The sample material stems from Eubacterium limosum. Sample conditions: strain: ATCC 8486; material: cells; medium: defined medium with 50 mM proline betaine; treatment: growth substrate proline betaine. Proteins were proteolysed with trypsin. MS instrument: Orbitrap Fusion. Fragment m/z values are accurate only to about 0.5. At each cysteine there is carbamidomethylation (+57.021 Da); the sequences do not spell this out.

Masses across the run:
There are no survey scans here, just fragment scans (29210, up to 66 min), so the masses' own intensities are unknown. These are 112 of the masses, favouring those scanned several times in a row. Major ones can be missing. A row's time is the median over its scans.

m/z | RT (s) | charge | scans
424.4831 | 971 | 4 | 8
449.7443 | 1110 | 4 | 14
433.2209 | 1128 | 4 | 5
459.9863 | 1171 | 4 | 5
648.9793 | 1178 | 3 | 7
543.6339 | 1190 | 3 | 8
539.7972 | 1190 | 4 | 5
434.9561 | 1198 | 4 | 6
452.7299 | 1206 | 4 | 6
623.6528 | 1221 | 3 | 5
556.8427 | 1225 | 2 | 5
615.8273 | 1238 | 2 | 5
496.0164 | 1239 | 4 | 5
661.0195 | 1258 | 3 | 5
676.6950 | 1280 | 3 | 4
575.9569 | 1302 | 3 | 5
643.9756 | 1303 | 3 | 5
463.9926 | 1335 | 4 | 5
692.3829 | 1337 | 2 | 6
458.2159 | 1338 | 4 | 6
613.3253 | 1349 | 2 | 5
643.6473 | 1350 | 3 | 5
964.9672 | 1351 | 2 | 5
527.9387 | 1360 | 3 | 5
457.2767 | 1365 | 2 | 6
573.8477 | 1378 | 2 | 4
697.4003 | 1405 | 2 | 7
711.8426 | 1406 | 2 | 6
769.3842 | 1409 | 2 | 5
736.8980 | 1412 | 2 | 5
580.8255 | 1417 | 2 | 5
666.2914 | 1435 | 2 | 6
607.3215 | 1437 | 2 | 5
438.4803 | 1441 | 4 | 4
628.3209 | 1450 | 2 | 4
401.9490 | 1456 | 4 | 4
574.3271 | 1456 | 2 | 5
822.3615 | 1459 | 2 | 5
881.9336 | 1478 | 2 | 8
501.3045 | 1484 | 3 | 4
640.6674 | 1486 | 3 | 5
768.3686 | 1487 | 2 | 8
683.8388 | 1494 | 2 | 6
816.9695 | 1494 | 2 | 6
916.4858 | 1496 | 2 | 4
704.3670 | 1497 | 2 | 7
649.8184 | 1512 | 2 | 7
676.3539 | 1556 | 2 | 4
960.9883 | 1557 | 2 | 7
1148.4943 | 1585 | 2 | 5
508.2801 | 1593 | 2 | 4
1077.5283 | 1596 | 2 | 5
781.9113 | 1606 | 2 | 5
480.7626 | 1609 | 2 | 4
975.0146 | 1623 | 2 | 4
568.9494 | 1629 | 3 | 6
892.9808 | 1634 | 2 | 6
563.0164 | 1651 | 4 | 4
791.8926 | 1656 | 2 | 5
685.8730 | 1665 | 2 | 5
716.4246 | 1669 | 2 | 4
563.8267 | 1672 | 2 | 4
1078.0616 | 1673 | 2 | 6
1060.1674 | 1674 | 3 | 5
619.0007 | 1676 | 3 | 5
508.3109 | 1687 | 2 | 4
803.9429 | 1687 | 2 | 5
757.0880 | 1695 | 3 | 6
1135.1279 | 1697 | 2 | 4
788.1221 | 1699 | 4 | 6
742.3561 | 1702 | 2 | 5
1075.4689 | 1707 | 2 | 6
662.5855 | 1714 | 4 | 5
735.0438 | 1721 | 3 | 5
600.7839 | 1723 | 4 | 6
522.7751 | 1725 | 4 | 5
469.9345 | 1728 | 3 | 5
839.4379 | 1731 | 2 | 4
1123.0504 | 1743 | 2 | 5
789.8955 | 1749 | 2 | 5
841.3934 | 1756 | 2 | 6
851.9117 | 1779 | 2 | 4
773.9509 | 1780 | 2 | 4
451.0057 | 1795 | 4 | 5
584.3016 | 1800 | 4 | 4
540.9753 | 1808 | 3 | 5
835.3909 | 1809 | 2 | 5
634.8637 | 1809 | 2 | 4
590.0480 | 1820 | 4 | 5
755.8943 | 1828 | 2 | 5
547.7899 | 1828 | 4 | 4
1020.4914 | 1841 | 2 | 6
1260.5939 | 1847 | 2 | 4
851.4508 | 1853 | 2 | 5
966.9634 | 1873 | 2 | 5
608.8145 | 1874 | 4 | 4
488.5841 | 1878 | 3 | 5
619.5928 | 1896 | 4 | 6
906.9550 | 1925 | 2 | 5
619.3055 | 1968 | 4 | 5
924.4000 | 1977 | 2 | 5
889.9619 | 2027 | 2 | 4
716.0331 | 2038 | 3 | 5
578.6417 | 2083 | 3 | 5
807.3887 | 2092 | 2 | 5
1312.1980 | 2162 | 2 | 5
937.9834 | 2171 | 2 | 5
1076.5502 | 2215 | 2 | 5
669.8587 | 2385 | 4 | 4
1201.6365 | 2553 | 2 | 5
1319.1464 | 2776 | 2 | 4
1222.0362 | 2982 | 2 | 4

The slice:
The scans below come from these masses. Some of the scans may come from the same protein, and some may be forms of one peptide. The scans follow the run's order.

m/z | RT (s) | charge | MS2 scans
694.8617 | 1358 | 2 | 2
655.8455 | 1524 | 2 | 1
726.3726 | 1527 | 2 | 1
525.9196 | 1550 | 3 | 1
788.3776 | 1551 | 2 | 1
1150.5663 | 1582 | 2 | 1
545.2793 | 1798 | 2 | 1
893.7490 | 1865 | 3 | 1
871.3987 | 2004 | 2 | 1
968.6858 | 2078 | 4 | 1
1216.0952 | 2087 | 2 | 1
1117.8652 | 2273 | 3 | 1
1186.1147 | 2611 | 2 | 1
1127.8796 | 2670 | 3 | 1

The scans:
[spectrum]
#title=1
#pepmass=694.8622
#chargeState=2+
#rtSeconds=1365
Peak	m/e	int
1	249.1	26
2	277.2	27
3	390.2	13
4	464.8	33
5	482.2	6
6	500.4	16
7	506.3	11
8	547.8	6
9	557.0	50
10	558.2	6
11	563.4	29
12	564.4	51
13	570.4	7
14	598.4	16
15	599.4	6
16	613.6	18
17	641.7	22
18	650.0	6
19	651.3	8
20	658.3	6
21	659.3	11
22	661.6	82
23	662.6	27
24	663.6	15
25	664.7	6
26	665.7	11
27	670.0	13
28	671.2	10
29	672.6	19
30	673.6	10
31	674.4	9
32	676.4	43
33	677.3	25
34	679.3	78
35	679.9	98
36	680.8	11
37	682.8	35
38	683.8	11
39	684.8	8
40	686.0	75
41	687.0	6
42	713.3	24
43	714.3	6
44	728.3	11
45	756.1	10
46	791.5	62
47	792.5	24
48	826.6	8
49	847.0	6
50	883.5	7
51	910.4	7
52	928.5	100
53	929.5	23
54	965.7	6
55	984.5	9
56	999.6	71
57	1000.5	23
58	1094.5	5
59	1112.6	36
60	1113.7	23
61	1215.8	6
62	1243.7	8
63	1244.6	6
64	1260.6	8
Ion assignments:
506.3 → y5+
563.4 → y6+ +G
676.4 → y7+ +L
791.5 → y8+ +D
928.5 → y9+ +H
464.8 → y9++
999.6 → y10+ +A
500.4 → y10++
1112.6 → y11+ +L
557.0 → y11++
613.6 → y12++ +L
277.2 → b2+ +YL
390.2 → b3+ +L
598.4 → b5+ +AH
713.3 → b6+ +D
826.6 → b7+ +L
883.5 → b8+ +G
984.5 → b9+ +T
658.3 → y7-H2O+
910.4 → y9-H2O+
1094.5 → y11-H2O+
249.1 → a2+
570.4 → a5+
686.0 → p-H2O++
599.4 → b5+ M+1
677.3 → y7+ M+1
714.3 → b6+ M+1
792.5 → y8+ M+1
929.5 → y9+ M+1
1000.5 → y10+ M+1
1113.7 → y11+ M+1
Possible peptides:
* YLLAHDLGTSGNK - 99%
From: Xylulose kinase (xylB, A0AAC9QVY4)

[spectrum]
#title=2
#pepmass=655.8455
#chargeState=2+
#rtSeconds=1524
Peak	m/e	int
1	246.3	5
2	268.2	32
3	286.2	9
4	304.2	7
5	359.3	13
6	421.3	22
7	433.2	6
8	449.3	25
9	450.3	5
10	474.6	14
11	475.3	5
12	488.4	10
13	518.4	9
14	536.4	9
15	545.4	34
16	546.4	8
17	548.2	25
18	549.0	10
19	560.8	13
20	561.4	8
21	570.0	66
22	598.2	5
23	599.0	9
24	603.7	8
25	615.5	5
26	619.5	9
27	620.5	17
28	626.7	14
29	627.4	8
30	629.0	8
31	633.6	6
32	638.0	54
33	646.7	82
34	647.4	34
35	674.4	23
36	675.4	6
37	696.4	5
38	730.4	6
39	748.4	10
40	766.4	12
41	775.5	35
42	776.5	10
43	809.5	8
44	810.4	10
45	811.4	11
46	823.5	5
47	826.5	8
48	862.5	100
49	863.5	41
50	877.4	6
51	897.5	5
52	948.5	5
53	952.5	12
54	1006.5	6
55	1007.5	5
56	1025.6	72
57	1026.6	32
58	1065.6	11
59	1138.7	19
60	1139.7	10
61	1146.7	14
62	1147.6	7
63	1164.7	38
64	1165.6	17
Ion assignments:
246.3 → y2+ +VK
359.3 → y3+ +L
488.4 → y4+ +E
545.4 → y5+ +G
674.4 → y6+ +E
775.5 → y7+ +T
862.5 → y8+ +S
1025.6 → y9+ +Y
1138.7 → y10+ +L
570.0 → y10++
620.5 → y11++ +T
286.2 → b3+ +ATL
449.3 → b4+ +Y
536.4 → b5+ +S
766.4 → b7+ +TE
823.5 → b8+ +G
952.5 → b9+ +E
1065.6 → b10+ +L
1164.7 → b11+ +V
268.2 → b3-H2O+
518.4 → b5-H2O+
748.4 → b7-H2O+
1146.7 → b11-H2O+
421.3 → a4+
646.7 → p-H2O++
450.3 → b4+ M+1
546.4 → y5+ M+1
675.4 → y6+ M+1
776.5 → y7+ M+1
863.5 → y8+ M+1
1026.6 → y9+ M+1
1139.7 → y10+ M+1
1147.6 → b11-H2O+ M+1
1165.6 → b11+ M+1
Possible peptides:
* ATLYSTEGELVK - 99%
From: Xylulose kinase (xylB, A0AAC9QVY4)

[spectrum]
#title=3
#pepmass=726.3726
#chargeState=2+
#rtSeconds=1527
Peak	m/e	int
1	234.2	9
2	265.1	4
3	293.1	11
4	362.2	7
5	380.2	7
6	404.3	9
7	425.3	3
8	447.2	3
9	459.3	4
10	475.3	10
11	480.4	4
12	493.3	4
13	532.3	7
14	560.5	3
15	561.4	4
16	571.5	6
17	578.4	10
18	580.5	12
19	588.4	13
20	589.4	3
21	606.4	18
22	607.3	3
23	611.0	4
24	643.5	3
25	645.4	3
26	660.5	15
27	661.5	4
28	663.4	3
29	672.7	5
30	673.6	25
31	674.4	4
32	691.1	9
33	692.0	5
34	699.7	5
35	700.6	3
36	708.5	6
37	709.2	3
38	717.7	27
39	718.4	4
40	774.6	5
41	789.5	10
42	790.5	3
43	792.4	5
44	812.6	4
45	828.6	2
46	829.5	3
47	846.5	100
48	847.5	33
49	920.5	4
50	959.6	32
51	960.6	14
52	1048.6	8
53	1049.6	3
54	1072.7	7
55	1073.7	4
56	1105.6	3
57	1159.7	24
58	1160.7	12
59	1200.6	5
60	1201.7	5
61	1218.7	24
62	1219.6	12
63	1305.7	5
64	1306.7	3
Ion assignments:
234.2 → y2+ +SK
404.3 → y4+ +GI
532.3 → y5+ +Q
660.5 → y6+ +Q
789.5 → y7+ +E
846.5 → y8+ +G
959.6 → y9+ +L
480.4 → y9++
1072.7 → y10+ +L
1159.7 → y11+ +S
580.5 → y11++
293.1 → b2+ +YE
380.2 → b3+ +S
493.3 → b4+ +L
606.4 → b5+ +L
663.4 → b6+ +G
792.4 → b7+ +E
920.5 → b8+ +Q
1048.6 → b9+ +Q
1105.6 → b10+ +G
1218.7 → b11+ +I
1305.7 → b12+ +S
643.5 → y6-NH3+
829.5 → y8-NH3+
362.2 → b3-H2O+
475.3 → b4-H2O+
588.4 → b5-H2O+
645.4 → b6-H2O+
774.6 → b7-H2O+
1200.6 → b11-H2O+
265.1 → a2+
578.4 → a5+
717.7 → p-H2O++
607.3 → b5+ M+1
661.5 → y6+ M+1
790.5 → y7+ M+1
847.5 → y8+ M+1
960.6 → y9+ M+1
1049.6 → b9+ M+1
1073.7 → y10+ M+1
1160.7 → y11+ M+1
1219.6 → b11+ M+1
1306.7 → b12+ M+1
Possible peptides:
* YESLLGEQQGISK - 99%
From: Xylulose kinase (xylB, A0AAC9QVY4)

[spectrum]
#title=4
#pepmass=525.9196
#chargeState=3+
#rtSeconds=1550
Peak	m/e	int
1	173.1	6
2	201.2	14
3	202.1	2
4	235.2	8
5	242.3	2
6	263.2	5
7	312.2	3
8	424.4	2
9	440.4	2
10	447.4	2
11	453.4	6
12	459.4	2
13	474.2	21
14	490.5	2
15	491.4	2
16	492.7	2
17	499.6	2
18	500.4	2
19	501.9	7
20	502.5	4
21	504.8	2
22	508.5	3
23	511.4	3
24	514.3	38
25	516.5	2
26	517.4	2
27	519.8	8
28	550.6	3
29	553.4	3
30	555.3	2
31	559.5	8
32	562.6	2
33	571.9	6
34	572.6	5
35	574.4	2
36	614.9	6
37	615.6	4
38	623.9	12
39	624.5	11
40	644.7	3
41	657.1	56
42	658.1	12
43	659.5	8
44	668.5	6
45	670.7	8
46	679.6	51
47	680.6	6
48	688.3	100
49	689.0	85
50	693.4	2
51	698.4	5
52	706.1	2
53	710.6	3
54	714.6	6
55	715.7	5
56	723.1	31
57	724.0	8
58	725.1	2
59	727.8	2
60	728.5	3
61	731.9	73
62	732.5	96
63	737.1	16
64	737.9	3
Ion assignments:
501.9 → y8++
559.5 → y9++ +D
623.9 → y10++ +E
688.3 → y11++ +E
731.9 → y12++ +S
201.2 → b2+ +IS
173.1 → a2+
519.8 → p-H2O+++
Possible peptides:
* ISEEDFYHLTGHK - 99%
From: Xylulose kinase (xylB, A0AAC9QVY4)

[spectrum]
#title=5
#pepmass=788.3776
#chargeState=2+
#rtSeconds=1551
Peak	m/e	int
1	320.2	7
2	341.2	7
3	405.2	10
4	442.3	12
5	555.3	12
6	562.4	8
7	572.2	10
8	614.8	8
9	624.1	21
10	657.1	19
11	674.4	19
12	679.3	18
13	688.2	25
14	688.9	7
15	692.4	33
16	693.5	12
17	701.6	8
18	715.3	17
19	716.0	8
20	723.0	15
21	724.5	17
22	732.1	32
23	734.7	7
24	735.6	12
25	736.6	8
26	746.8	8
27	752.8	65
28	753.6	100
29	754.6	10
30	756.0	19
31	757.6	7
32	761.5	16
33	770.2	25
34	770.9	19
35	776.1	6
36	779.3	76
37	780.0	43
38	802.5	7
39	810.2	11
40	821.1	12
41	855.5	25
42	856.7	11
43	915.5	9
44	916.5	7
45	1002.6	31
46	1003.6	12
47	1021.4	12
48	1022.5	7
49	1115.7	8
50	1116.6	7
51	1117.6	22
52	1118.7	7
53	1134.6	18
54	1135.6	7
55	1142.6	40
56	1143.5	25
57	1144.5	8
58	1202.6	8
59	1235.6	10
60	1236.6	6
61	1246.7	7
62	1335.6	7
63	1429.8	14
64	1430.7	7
Ion assignments:
341.2 → y3+ +GHK
442.3 → y4+ +T
555.3 → y5+ +L
692.4 → y6+ +H
855.5 → y7+ +Y
1002.6 → y8+ +F
1117.6 → y9+ +D
1246.7 → y10+ +E
624.1 → y10++
732.1 → y12++ +SE
1021.4 → b8+
1134.6 → b9+ +L
1235.6 → b10+ +T
674.4 → y6-H2O+
614.8 → y10-H2O++
723.0 → y12-H2O++
779.3 → p-H2O++
693.5 → y6+ M+1
856.7 → y7+ M+1
1003.6 → y8+ M+1
1022.5 → b8+ M+1
1118.7 → y9+ M+1
1135.6 → b9+ M+1
1236.6 → b10+ M+1
Possible peptides:
* ISEEDFYHLTGHK - 99%
From: Xylulose kinase (xylB, A0AAC9QVY4)

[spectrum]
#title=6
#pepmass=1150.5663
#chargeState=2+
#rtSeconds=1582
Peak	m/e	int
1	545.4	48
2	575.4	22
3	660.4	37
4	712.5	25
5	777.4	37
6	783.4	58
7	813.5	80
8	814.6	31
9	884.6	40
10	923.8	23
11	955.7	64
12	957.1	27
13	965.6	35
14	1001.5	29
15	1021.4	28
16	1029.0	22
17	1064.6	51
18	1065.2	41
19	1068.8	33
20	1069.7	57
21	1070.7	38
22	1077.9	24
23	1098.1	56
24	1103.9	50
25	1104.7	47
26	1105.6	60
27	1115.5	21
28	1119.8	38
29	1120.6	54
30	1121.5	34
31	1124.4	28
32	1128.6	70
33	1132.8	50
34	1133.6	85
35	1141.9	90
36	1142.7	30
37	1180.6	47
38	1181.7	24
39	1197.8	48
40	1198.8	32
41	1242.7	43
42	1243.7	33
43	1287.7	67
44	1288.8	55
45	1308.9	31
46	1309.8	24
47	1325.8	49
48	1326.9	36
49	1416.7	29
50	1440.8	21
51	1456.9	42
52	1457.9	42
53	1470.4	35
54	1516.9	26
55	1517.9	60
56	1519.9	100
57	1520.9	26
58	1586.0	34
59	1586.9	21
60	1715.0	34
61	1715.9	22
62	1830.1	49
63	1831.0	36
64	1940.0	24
Ion assignments:
575.4 → y5+
712.5 → y6+ +H
813.5 → y7+ +T
884.6 → y8+ +A
955.7 → y9+ +A
1069.7 → y10+ +N
1197.8 → y11+ +Q
1325.8 → y12+ +Q
1456.9 → y13+ +M
1586.0 → y14+ +E
1715.0 → y15+ +E
1830.1 → y16+ +D
1029.0 → y18++ +QV
1064.6 → y19++ +A
1416.7 → b13+
1940.0 → b18+
1021.4 → b19++ +T
1077.9 → b20++ +L
1141.9 → p-H2O++
814.6 → y7+ M+1
1070.7 → y10+ M+1
1198.8 → y11+ M+1
1326.9 → y12+ M+1
1457.9 → y13+ M+1
1586.9 → y14+ M+1
1715.9 → y15+ M+1
1831.0 → y16+ M+1
Possible peptides:
* TAAQVDEEMQQNAATHTLTLK - 99%
From: Peptidoglycan binding domain-containing protein (PTZ04_13995, A0ABT5UU49)

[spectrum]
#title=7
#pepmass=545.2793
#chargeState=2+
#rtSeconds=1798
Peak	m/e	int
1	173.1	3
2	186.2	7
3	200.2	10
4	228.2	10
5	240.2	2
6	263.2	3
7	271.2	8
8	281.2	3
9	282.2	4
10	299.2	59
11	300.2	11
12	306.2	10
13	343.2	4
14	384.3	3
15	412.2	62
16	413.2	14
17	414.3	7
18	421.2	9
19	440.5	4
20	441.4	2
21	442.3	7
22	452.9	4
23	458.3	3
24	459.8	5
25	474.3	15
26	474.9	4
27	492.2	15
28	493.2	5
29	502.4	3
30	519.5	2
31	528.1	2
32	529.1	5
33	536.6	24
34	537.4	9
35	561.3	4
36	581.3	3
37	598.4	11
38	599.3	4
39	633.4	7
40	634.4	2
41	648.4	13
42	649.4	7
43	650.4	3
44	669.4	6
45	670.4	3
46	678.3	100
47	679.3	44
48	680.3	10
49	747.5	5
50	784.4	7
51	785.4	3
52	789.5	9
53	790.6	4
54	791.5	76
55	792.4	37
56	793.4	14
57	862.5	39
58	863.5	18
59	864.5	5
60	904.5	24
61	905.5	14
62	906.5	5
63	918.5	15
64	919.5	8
Ion assignments:
306.2 → y2+ +MR
421.2 → y3+ +D
492.2 → y4+ +A
678.3 → y5+ +W
791.5 → y6+ +I
904.5 → y7+ +L
452.9 → y7++
186.2 → b2+ +NA
299.2 → b3+ +L
412.2 → b4+ +I
598.4 → b5+ +W
669.4 → b6+ +A
784.4 → b7+ +D
474.3 → y4-H2O+
281.2 → b3-H2O+
282.2 → b3-NH3+
581.3 → b5-NH3+
271.2 → a3+
384.3 → a4+
536.6 → p-H2O++
413.2 → b4+ M+1
493.2 → y4+ M+1
599.3 → b5+ M+1
670.4 → b6+ M+1
679.3 → y5+ M+1
785.4 → b7+ M+1
792.4 → y6+ M+1
905.5 → y7+ M+1
Possible peptides:
* NALIWADMR - 99%
From: Xylulose kinase (xylB, A0AAC9QVY4)

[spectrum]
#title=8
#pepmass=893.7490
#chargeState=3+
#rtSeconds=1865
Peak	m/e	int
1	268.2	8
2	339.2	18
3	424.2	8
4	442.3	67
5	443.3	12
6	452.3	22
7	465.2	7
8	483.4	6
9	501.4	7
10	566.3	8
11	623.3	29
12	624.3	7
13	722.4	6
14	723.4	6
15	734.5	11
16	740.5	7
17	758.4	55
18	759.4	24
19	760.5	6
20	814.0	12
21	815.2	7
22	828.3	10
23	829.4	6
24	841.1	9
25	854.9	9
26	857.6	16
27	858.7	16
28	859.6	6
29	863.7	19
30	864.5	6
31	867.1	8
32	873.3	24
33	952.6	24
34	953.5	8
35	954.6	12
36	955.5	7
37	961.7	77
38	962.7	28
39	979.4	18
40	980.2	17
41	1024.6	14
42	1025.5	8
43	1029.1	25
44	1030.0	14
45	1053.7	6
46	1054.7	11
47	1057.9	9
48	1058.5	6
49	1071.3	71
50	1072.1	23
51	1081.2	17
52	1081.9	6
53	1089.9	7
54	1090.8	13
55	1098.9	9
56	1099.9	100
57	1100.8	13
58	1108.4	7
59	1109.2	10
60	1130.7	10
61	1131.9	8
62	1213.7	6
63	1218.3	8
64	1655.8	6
Ion assignments:
465.2 → y4+
566.3 → y5+ +T
623.3 → y6+ +G
722.4 → y7+ +V
1024.6 → y10+ +CAA
814.0 → y17++
863.7 → y18++ +V
961.7 → y20++ +PV
1089.9 → y23++ +SGI
501.4 → b5+
758.4 → b8+ +SGI
954.6 → b10+ +PV
1053.7 → b11+ +V
1213.7 → b12+ +C
1655.8 → b18+
828.3 → b18++
979.4 → b21++ +CAA
1029.1 → b22++ +V
1057.9 → b23++ +G
1108.4 → b24++ +T
952.6 → y20-H2O++
1081.2 → y23-H2O++
1130.7 → y24-H2O++
483.4 → b5-H2O+
740.5 → b8-H2O+
624.3 → y6+ M+1
759.4 → b8+ M+1
955.5 → b10+ M+1
1025.5 → y10+ M+1
Possible peptides:
* ACGLVSGIPVVCGGGDGVCAAVGTGCTK - 90%
From: Xylulose kinase (xylB, A0AAC9QVY4)

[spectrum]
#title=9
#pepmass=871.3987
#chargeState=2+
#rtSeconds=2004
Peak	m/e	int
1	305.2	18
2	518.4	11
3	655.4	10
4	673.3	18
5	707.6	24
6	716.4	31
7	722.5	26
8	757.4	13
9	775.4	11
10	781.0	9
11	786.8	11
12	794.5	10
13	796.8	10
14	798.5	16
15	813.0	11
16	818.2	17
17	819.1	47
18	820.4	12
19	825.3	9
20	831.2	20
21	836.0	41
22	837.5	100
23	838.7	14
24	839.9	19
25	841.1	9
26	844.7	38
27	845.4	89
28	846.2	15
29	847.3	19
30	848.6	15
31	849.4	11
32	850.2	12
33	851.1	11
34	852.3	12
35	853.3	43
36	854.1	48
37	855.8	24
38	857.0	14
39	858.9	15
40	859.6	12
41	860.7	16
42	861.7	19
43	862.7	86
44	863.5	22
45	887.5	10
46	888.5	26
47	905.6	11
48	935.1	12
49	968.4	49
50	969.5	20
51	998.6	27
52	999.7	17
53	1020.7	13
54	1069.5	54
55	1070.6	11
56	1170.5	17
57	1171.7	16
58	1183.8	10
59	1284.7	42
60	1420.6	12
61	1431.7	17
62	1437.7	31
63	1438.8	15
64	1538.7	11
Ion assignments:
305.2 → y3+ +TGK
518.4 → y5+ +NV
722.5 → y7+ +GF
837.5 → y8+ +N[+0.9840]
968.4 → y9+ +M
1069.5 → y10+ +T
1170.5 → y11+ +T
1284.7 → y12+ +N
1431.7 → y13+ +F
716.4 → y13++
673.3 → b5+
905.6 → b7+ +TM
1437.7 → b12+
1538.7 → b13+ +T
655.4 → b5-H2O+
757.4 → b6-NH3+
887.5 → b7-H2O+
888.5 → b7-NH3+
1420.6 → b12-NH3+
862.7 → p-H2O++
969.5 → y9+ M+1
1070.6 → y10+ M+1
1438.8 → b12+ M+1
Possible peptides:
* FYFNTTMN[+0.9840]GFNVTGK - 99%
From: Peptidoglycan binding domain-containing protein (PTZ04_13995, A0ABT5UU49)

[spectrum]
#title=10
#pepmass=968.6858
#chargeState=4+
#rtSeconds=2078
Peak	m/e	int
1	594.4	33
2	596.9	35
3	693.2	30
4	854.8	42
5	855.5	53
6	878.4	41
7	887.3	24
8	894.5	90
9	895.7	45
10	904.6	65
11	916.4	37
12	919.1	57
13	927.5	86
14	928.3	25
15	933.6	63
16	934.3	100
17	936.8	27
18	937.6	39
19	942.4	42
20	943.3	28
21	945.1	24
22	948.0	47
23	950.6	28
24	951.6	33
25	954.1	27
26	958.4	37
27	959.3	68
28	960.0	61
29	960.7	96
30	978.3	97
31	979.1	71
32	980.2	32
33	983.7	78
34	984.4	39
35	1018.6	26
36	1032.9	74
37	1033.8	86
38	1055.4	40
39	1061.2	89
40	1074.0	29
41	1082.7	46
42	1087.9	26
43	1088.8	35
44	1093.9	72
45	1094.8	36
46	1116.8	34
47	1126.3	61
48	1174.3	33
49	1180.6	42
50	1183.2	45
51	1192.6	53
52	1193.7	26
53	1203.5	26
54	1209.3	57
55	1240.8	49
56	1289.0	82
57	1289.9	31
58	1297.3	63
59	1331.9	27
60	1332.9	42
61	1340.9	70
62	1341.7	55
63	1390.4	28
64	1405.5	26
Ion assignments:
594.4 → y5+
693.2 → y6+ +V
878.4 → y8+ +NA
983.7 → y16++
1032.9 → y17++ +V
1126.3 → y18++ +W
1183.2 → y19++ +N
1297.3 → y21++ +NN
1340.9 → y22++ +S
1390.4 → y23++ +V
1192.6 → b10+
596.9 → b10++
904.6 → b15++
954.1 → b16++ +V
1018.6 → b17++ +E
1082.7 → b18++ +Q
936.8 → b23+++
1331.9 → y22-H2O++
945.1 → b16-H2O++
1193.7 → b10+ M+1
Possible peptides:
* SCVHSYDMLVSNNNWVEQRPEDFWNAVCVSTK - 99%
From: Xylulose kinase (xylB, A0AAC9QVY4)

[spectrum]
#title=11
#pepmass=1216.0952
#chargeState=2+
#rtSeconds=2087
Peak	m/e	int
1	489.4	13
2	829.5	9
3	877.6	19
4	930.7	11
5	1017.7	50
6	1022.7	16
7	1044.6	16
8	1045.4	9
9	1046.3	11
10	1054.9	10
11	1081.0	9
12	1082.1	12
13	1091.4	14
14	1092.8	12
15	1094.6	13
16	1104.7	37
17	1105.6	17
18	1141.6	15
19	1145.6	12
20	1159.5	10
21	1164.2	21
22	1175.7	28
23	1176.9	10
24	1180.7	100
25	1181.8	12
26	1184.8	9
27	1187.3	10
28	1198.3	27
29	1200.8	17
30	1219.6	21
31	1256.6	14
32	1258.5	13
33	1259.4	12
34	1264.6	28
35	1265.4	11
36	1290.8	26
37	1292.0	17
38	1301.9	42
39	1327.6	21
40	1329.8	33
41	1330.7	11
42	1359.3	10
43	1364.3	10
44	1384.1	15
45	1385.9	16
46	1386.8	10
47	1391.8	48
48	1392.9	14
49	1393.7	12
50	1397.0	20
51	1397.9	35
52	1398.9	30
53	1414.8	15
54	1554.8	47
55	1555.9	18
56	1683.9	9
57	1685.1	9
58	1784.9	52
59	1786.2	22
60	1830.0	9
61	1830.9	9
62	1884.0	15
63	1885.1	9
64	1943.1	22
Ion assignments:
489.4 → y4+
829.5 → y7+ +NLL
930.7 → y8+ +T
1017.7 → y9+ +S
1104.7 → y10+ +S
1175.7 → y11+ +A
1290.8 → y12+ +D
1391.8 → y13+ +T
1554.8 → y14+ +Y
1683.9 → y15+ +E
1784.9 → y16+ +T
1884.0 → y17+ +V
877.6 → b8+
1141.6 → b10+ +YT
1256.6 → b11+ +D
1327.6 → b12+ +A
1414.8 → b13+ +S
1830.0 → b17+
1943.1 → b18+ +L
1022.7 → b9-H2O+
1105.6 → y10+ M+1
1176.9 → y11+ M+1
1392.9 → y13+ M+1
1555.9 → y14+ M+1
1830.9 → b17+ M+1
1885.1 → y17+ M+1
Possible peptides:
* LTGEFVTEYTDASSTNLLDLNK - 99%
From: Xylulose kinase (xylB, A0AAC9QVY4)

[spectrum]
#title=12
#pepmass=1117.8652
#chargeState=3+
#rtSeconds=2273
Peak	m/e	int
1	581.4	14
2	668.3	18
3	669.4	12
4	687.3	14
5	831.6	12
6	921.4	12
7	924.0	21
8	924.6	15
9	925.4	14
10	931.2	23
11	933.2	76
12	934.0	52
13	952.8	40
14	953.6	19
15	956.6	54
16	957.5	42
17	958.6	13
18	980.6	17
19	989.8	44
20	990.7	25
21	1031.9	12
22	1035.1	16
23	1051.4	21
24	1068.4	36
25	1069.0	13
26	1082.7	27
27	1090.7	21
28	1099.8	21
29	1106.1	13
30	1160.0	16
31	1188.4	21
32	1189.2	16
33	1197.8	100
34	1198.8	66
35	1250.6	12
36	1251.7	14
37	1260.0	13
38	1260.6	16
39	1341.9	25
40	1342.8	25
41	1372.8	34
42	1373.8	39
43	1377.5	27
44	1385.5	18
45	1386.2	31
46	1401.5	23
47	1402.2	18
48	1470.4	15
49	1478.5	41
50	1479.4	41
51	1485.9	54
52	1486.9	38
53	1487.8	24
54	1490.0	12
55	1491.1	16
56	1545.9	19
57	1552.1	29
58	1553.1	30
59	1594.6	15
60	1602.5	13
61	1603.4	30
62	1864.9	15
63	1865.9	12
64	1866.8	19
Ion assignments:
581.4 → y4+
668.3 → y5+ +S
831.6 → y6+ +Y
1377.5 → y12+
1864.9 → y17+
933.2 → y17++
989.8 → y18++ +L
1197.8 → y22++
956.6 → b8+
1372.8 → b12+
1485.9 → b13+ +L
921.4 → b17++
1051.4 → b19++ +MQ
1160.0 → b21++ +CG
1188.4 → b22++ +G
1341.9 → b25++ +GSY
1385.5 → b26++ +S
1478.5 → b27++ +W
1552.1 → b28++ +F
1602.5 → b29++ +T
980.6 → y18-H2O++
1082.7 → a10+
957.5 → b8+ M+1
1486.9 → b13+ M+1
1865.9 → y17+ M+1
Possible peptides:
* TFTWAHIVPGYVLPTGTMQCGGGSYSWFTK picked at isotope +2 - 85%
From: Xylulose kinase (xylB, A0AAC9QVY4)

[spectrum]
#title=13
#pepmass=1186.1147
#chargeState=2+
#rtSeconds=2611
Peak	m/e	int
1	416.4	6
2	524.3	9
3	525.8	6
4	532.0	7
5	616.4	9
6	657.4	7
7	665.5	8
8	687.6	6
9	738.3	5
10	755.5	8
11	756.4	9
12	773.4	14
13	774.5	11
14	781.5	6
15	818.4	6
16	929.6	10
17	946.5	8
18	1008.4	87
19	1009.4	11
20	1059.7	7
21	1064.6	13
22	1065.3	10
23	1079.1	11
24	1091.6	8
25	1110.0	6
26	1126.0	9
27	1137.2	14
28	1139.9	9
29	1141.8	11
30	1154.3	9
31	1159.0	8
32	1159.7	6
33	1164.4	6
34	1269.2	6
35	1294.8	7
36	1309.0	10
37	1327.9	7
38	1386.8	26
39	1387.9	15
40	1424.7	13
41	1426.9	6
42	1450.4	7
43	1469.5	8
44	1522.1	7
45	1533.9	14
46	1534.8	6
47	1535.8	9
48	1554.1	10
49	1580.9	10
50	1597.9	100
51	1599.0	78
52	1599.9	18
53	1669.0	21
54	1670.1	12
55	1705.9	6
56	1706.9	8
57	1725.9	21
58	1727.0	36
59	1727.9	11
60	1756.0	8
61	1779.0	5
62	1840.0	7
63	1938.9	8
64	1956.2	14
Ion assignments: no assignments
Possible peptides: none found

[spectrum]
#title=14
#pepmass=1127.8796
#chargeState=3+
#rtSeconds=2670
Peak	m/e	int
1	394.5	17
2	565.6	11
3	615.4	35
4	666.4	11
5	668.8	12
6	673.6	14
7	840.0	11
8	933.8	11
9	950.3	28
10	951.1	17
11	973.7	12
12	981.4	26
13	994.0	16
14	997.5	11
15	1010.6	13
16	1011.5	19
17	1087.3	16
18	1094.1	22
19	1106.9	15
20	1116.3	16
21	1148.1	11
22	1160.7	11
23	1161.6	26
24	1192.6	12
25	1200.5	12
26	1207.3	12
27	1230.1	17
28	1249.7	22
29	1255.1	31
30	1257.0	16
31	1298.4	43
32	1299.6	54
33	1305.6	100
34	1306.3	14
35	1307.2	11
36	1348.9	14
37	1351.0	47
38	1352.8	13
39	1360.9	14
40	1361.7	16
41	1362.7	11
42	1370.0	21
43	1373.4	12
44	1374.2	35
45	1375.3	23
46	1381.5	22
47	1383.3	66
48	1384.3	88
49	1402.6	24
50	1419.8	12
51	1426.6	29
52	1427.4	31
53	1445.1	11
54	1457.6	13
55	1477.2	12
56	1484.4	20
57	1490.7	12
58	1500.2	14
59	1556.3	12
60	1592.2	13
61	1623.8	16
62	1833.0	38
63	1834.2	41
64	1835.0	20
Ion assignments:
666.4 → y6+
997.5 → y9+ +FAL
1160.7 → y10+ +Y
1833.0 → y16+
981.4 → y17++ +K
1207.3 → y21++
1305.6 → y23++ +PV
1426.6 → y25++ +NQ
1419.8 → b13+
1010.6 → b18++
1457.6 → y13-H2O+
1200.5 → b11-NH3+
1402.6 → b13-NH3+
1348.9 → b24-H2O++
1257.0 → y22++ or b22-H2O++
1834.2 → y16+ M+1
Possible peptides:
* TPNTDNQPVYSAMKPIFDEAYFALTGVFDK picked at isotope +2 - 80%
* TPNTDN[+0.9840]QPVYSAMKPIFDEAYFALTGVFDK picked at isotope +1 - 5%
From: Xylulose kinase (xylB, A0AAC9QVY4)

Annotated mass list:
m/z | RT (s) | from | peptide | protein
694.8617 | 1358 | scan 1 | YLLAHDLGTSGNK | xylB
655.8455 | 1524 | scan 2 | ATLYSTEGELVK | xylB
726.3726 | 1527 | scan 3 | YESLLGEQQGISK | xylB
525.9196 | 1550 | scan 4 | ISEEDFYHLTGHK | xylB
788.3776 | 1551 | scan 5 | ISEEDFYHLTGHK | xylB
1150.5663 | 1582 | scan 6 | TAAQVDEEMQQNAATHTLTLK | Peptidoglycan binding domain-containing protein (A0ABT5UU49)
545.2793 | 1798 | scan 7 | NALIWADMR | xylB
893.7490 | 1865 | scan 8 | ACGLVSGIPVVCGGGDGVCAAVGTGCTK | xylB
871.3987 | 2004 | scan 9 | FYFNTTMN[+0.9840]GFNVTGK | Peptidoglycan binding domain-containing protein (A0ABT5UU49)
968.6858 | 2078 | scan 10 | SCVHSYDMLVSNNNWVEQRPEDFWNAVCVSTK | xylB
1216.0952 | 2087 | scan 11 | LTGEFVTEYTDASSTNLLDLNK | xylB
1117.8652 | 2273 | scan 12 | TFTWAHIVPGYVLPTGTMQCGGGSYSWFTK picked at isotope +2 | xylB
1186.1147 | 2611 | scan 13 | unlabelled | -
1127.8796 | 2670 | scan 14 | TPNTDNQPVYSAMKPIFDEAYFALTGVFDK picked at isotope +2 (uncertain) | xylB

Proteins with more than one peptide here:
- Scans 1, 2, 3, 4, 5, 7, 8, 10, 11, 12 and 14: 10 peptides of Xylulose kinase (xylB, A0AAC9QVY4). These scans cover residues 4-60, 95-103, 115-127, 165-186, 224-251, 280-309, 314-326 and 473-502 of its 508 residues.
- Scans 6 and 9: 2 peptides of Peptidoglycan binding domain-containing protein (PTZ04_13995, A0ABT5UU49). These scans cover residues 128-163 of its 551 residues.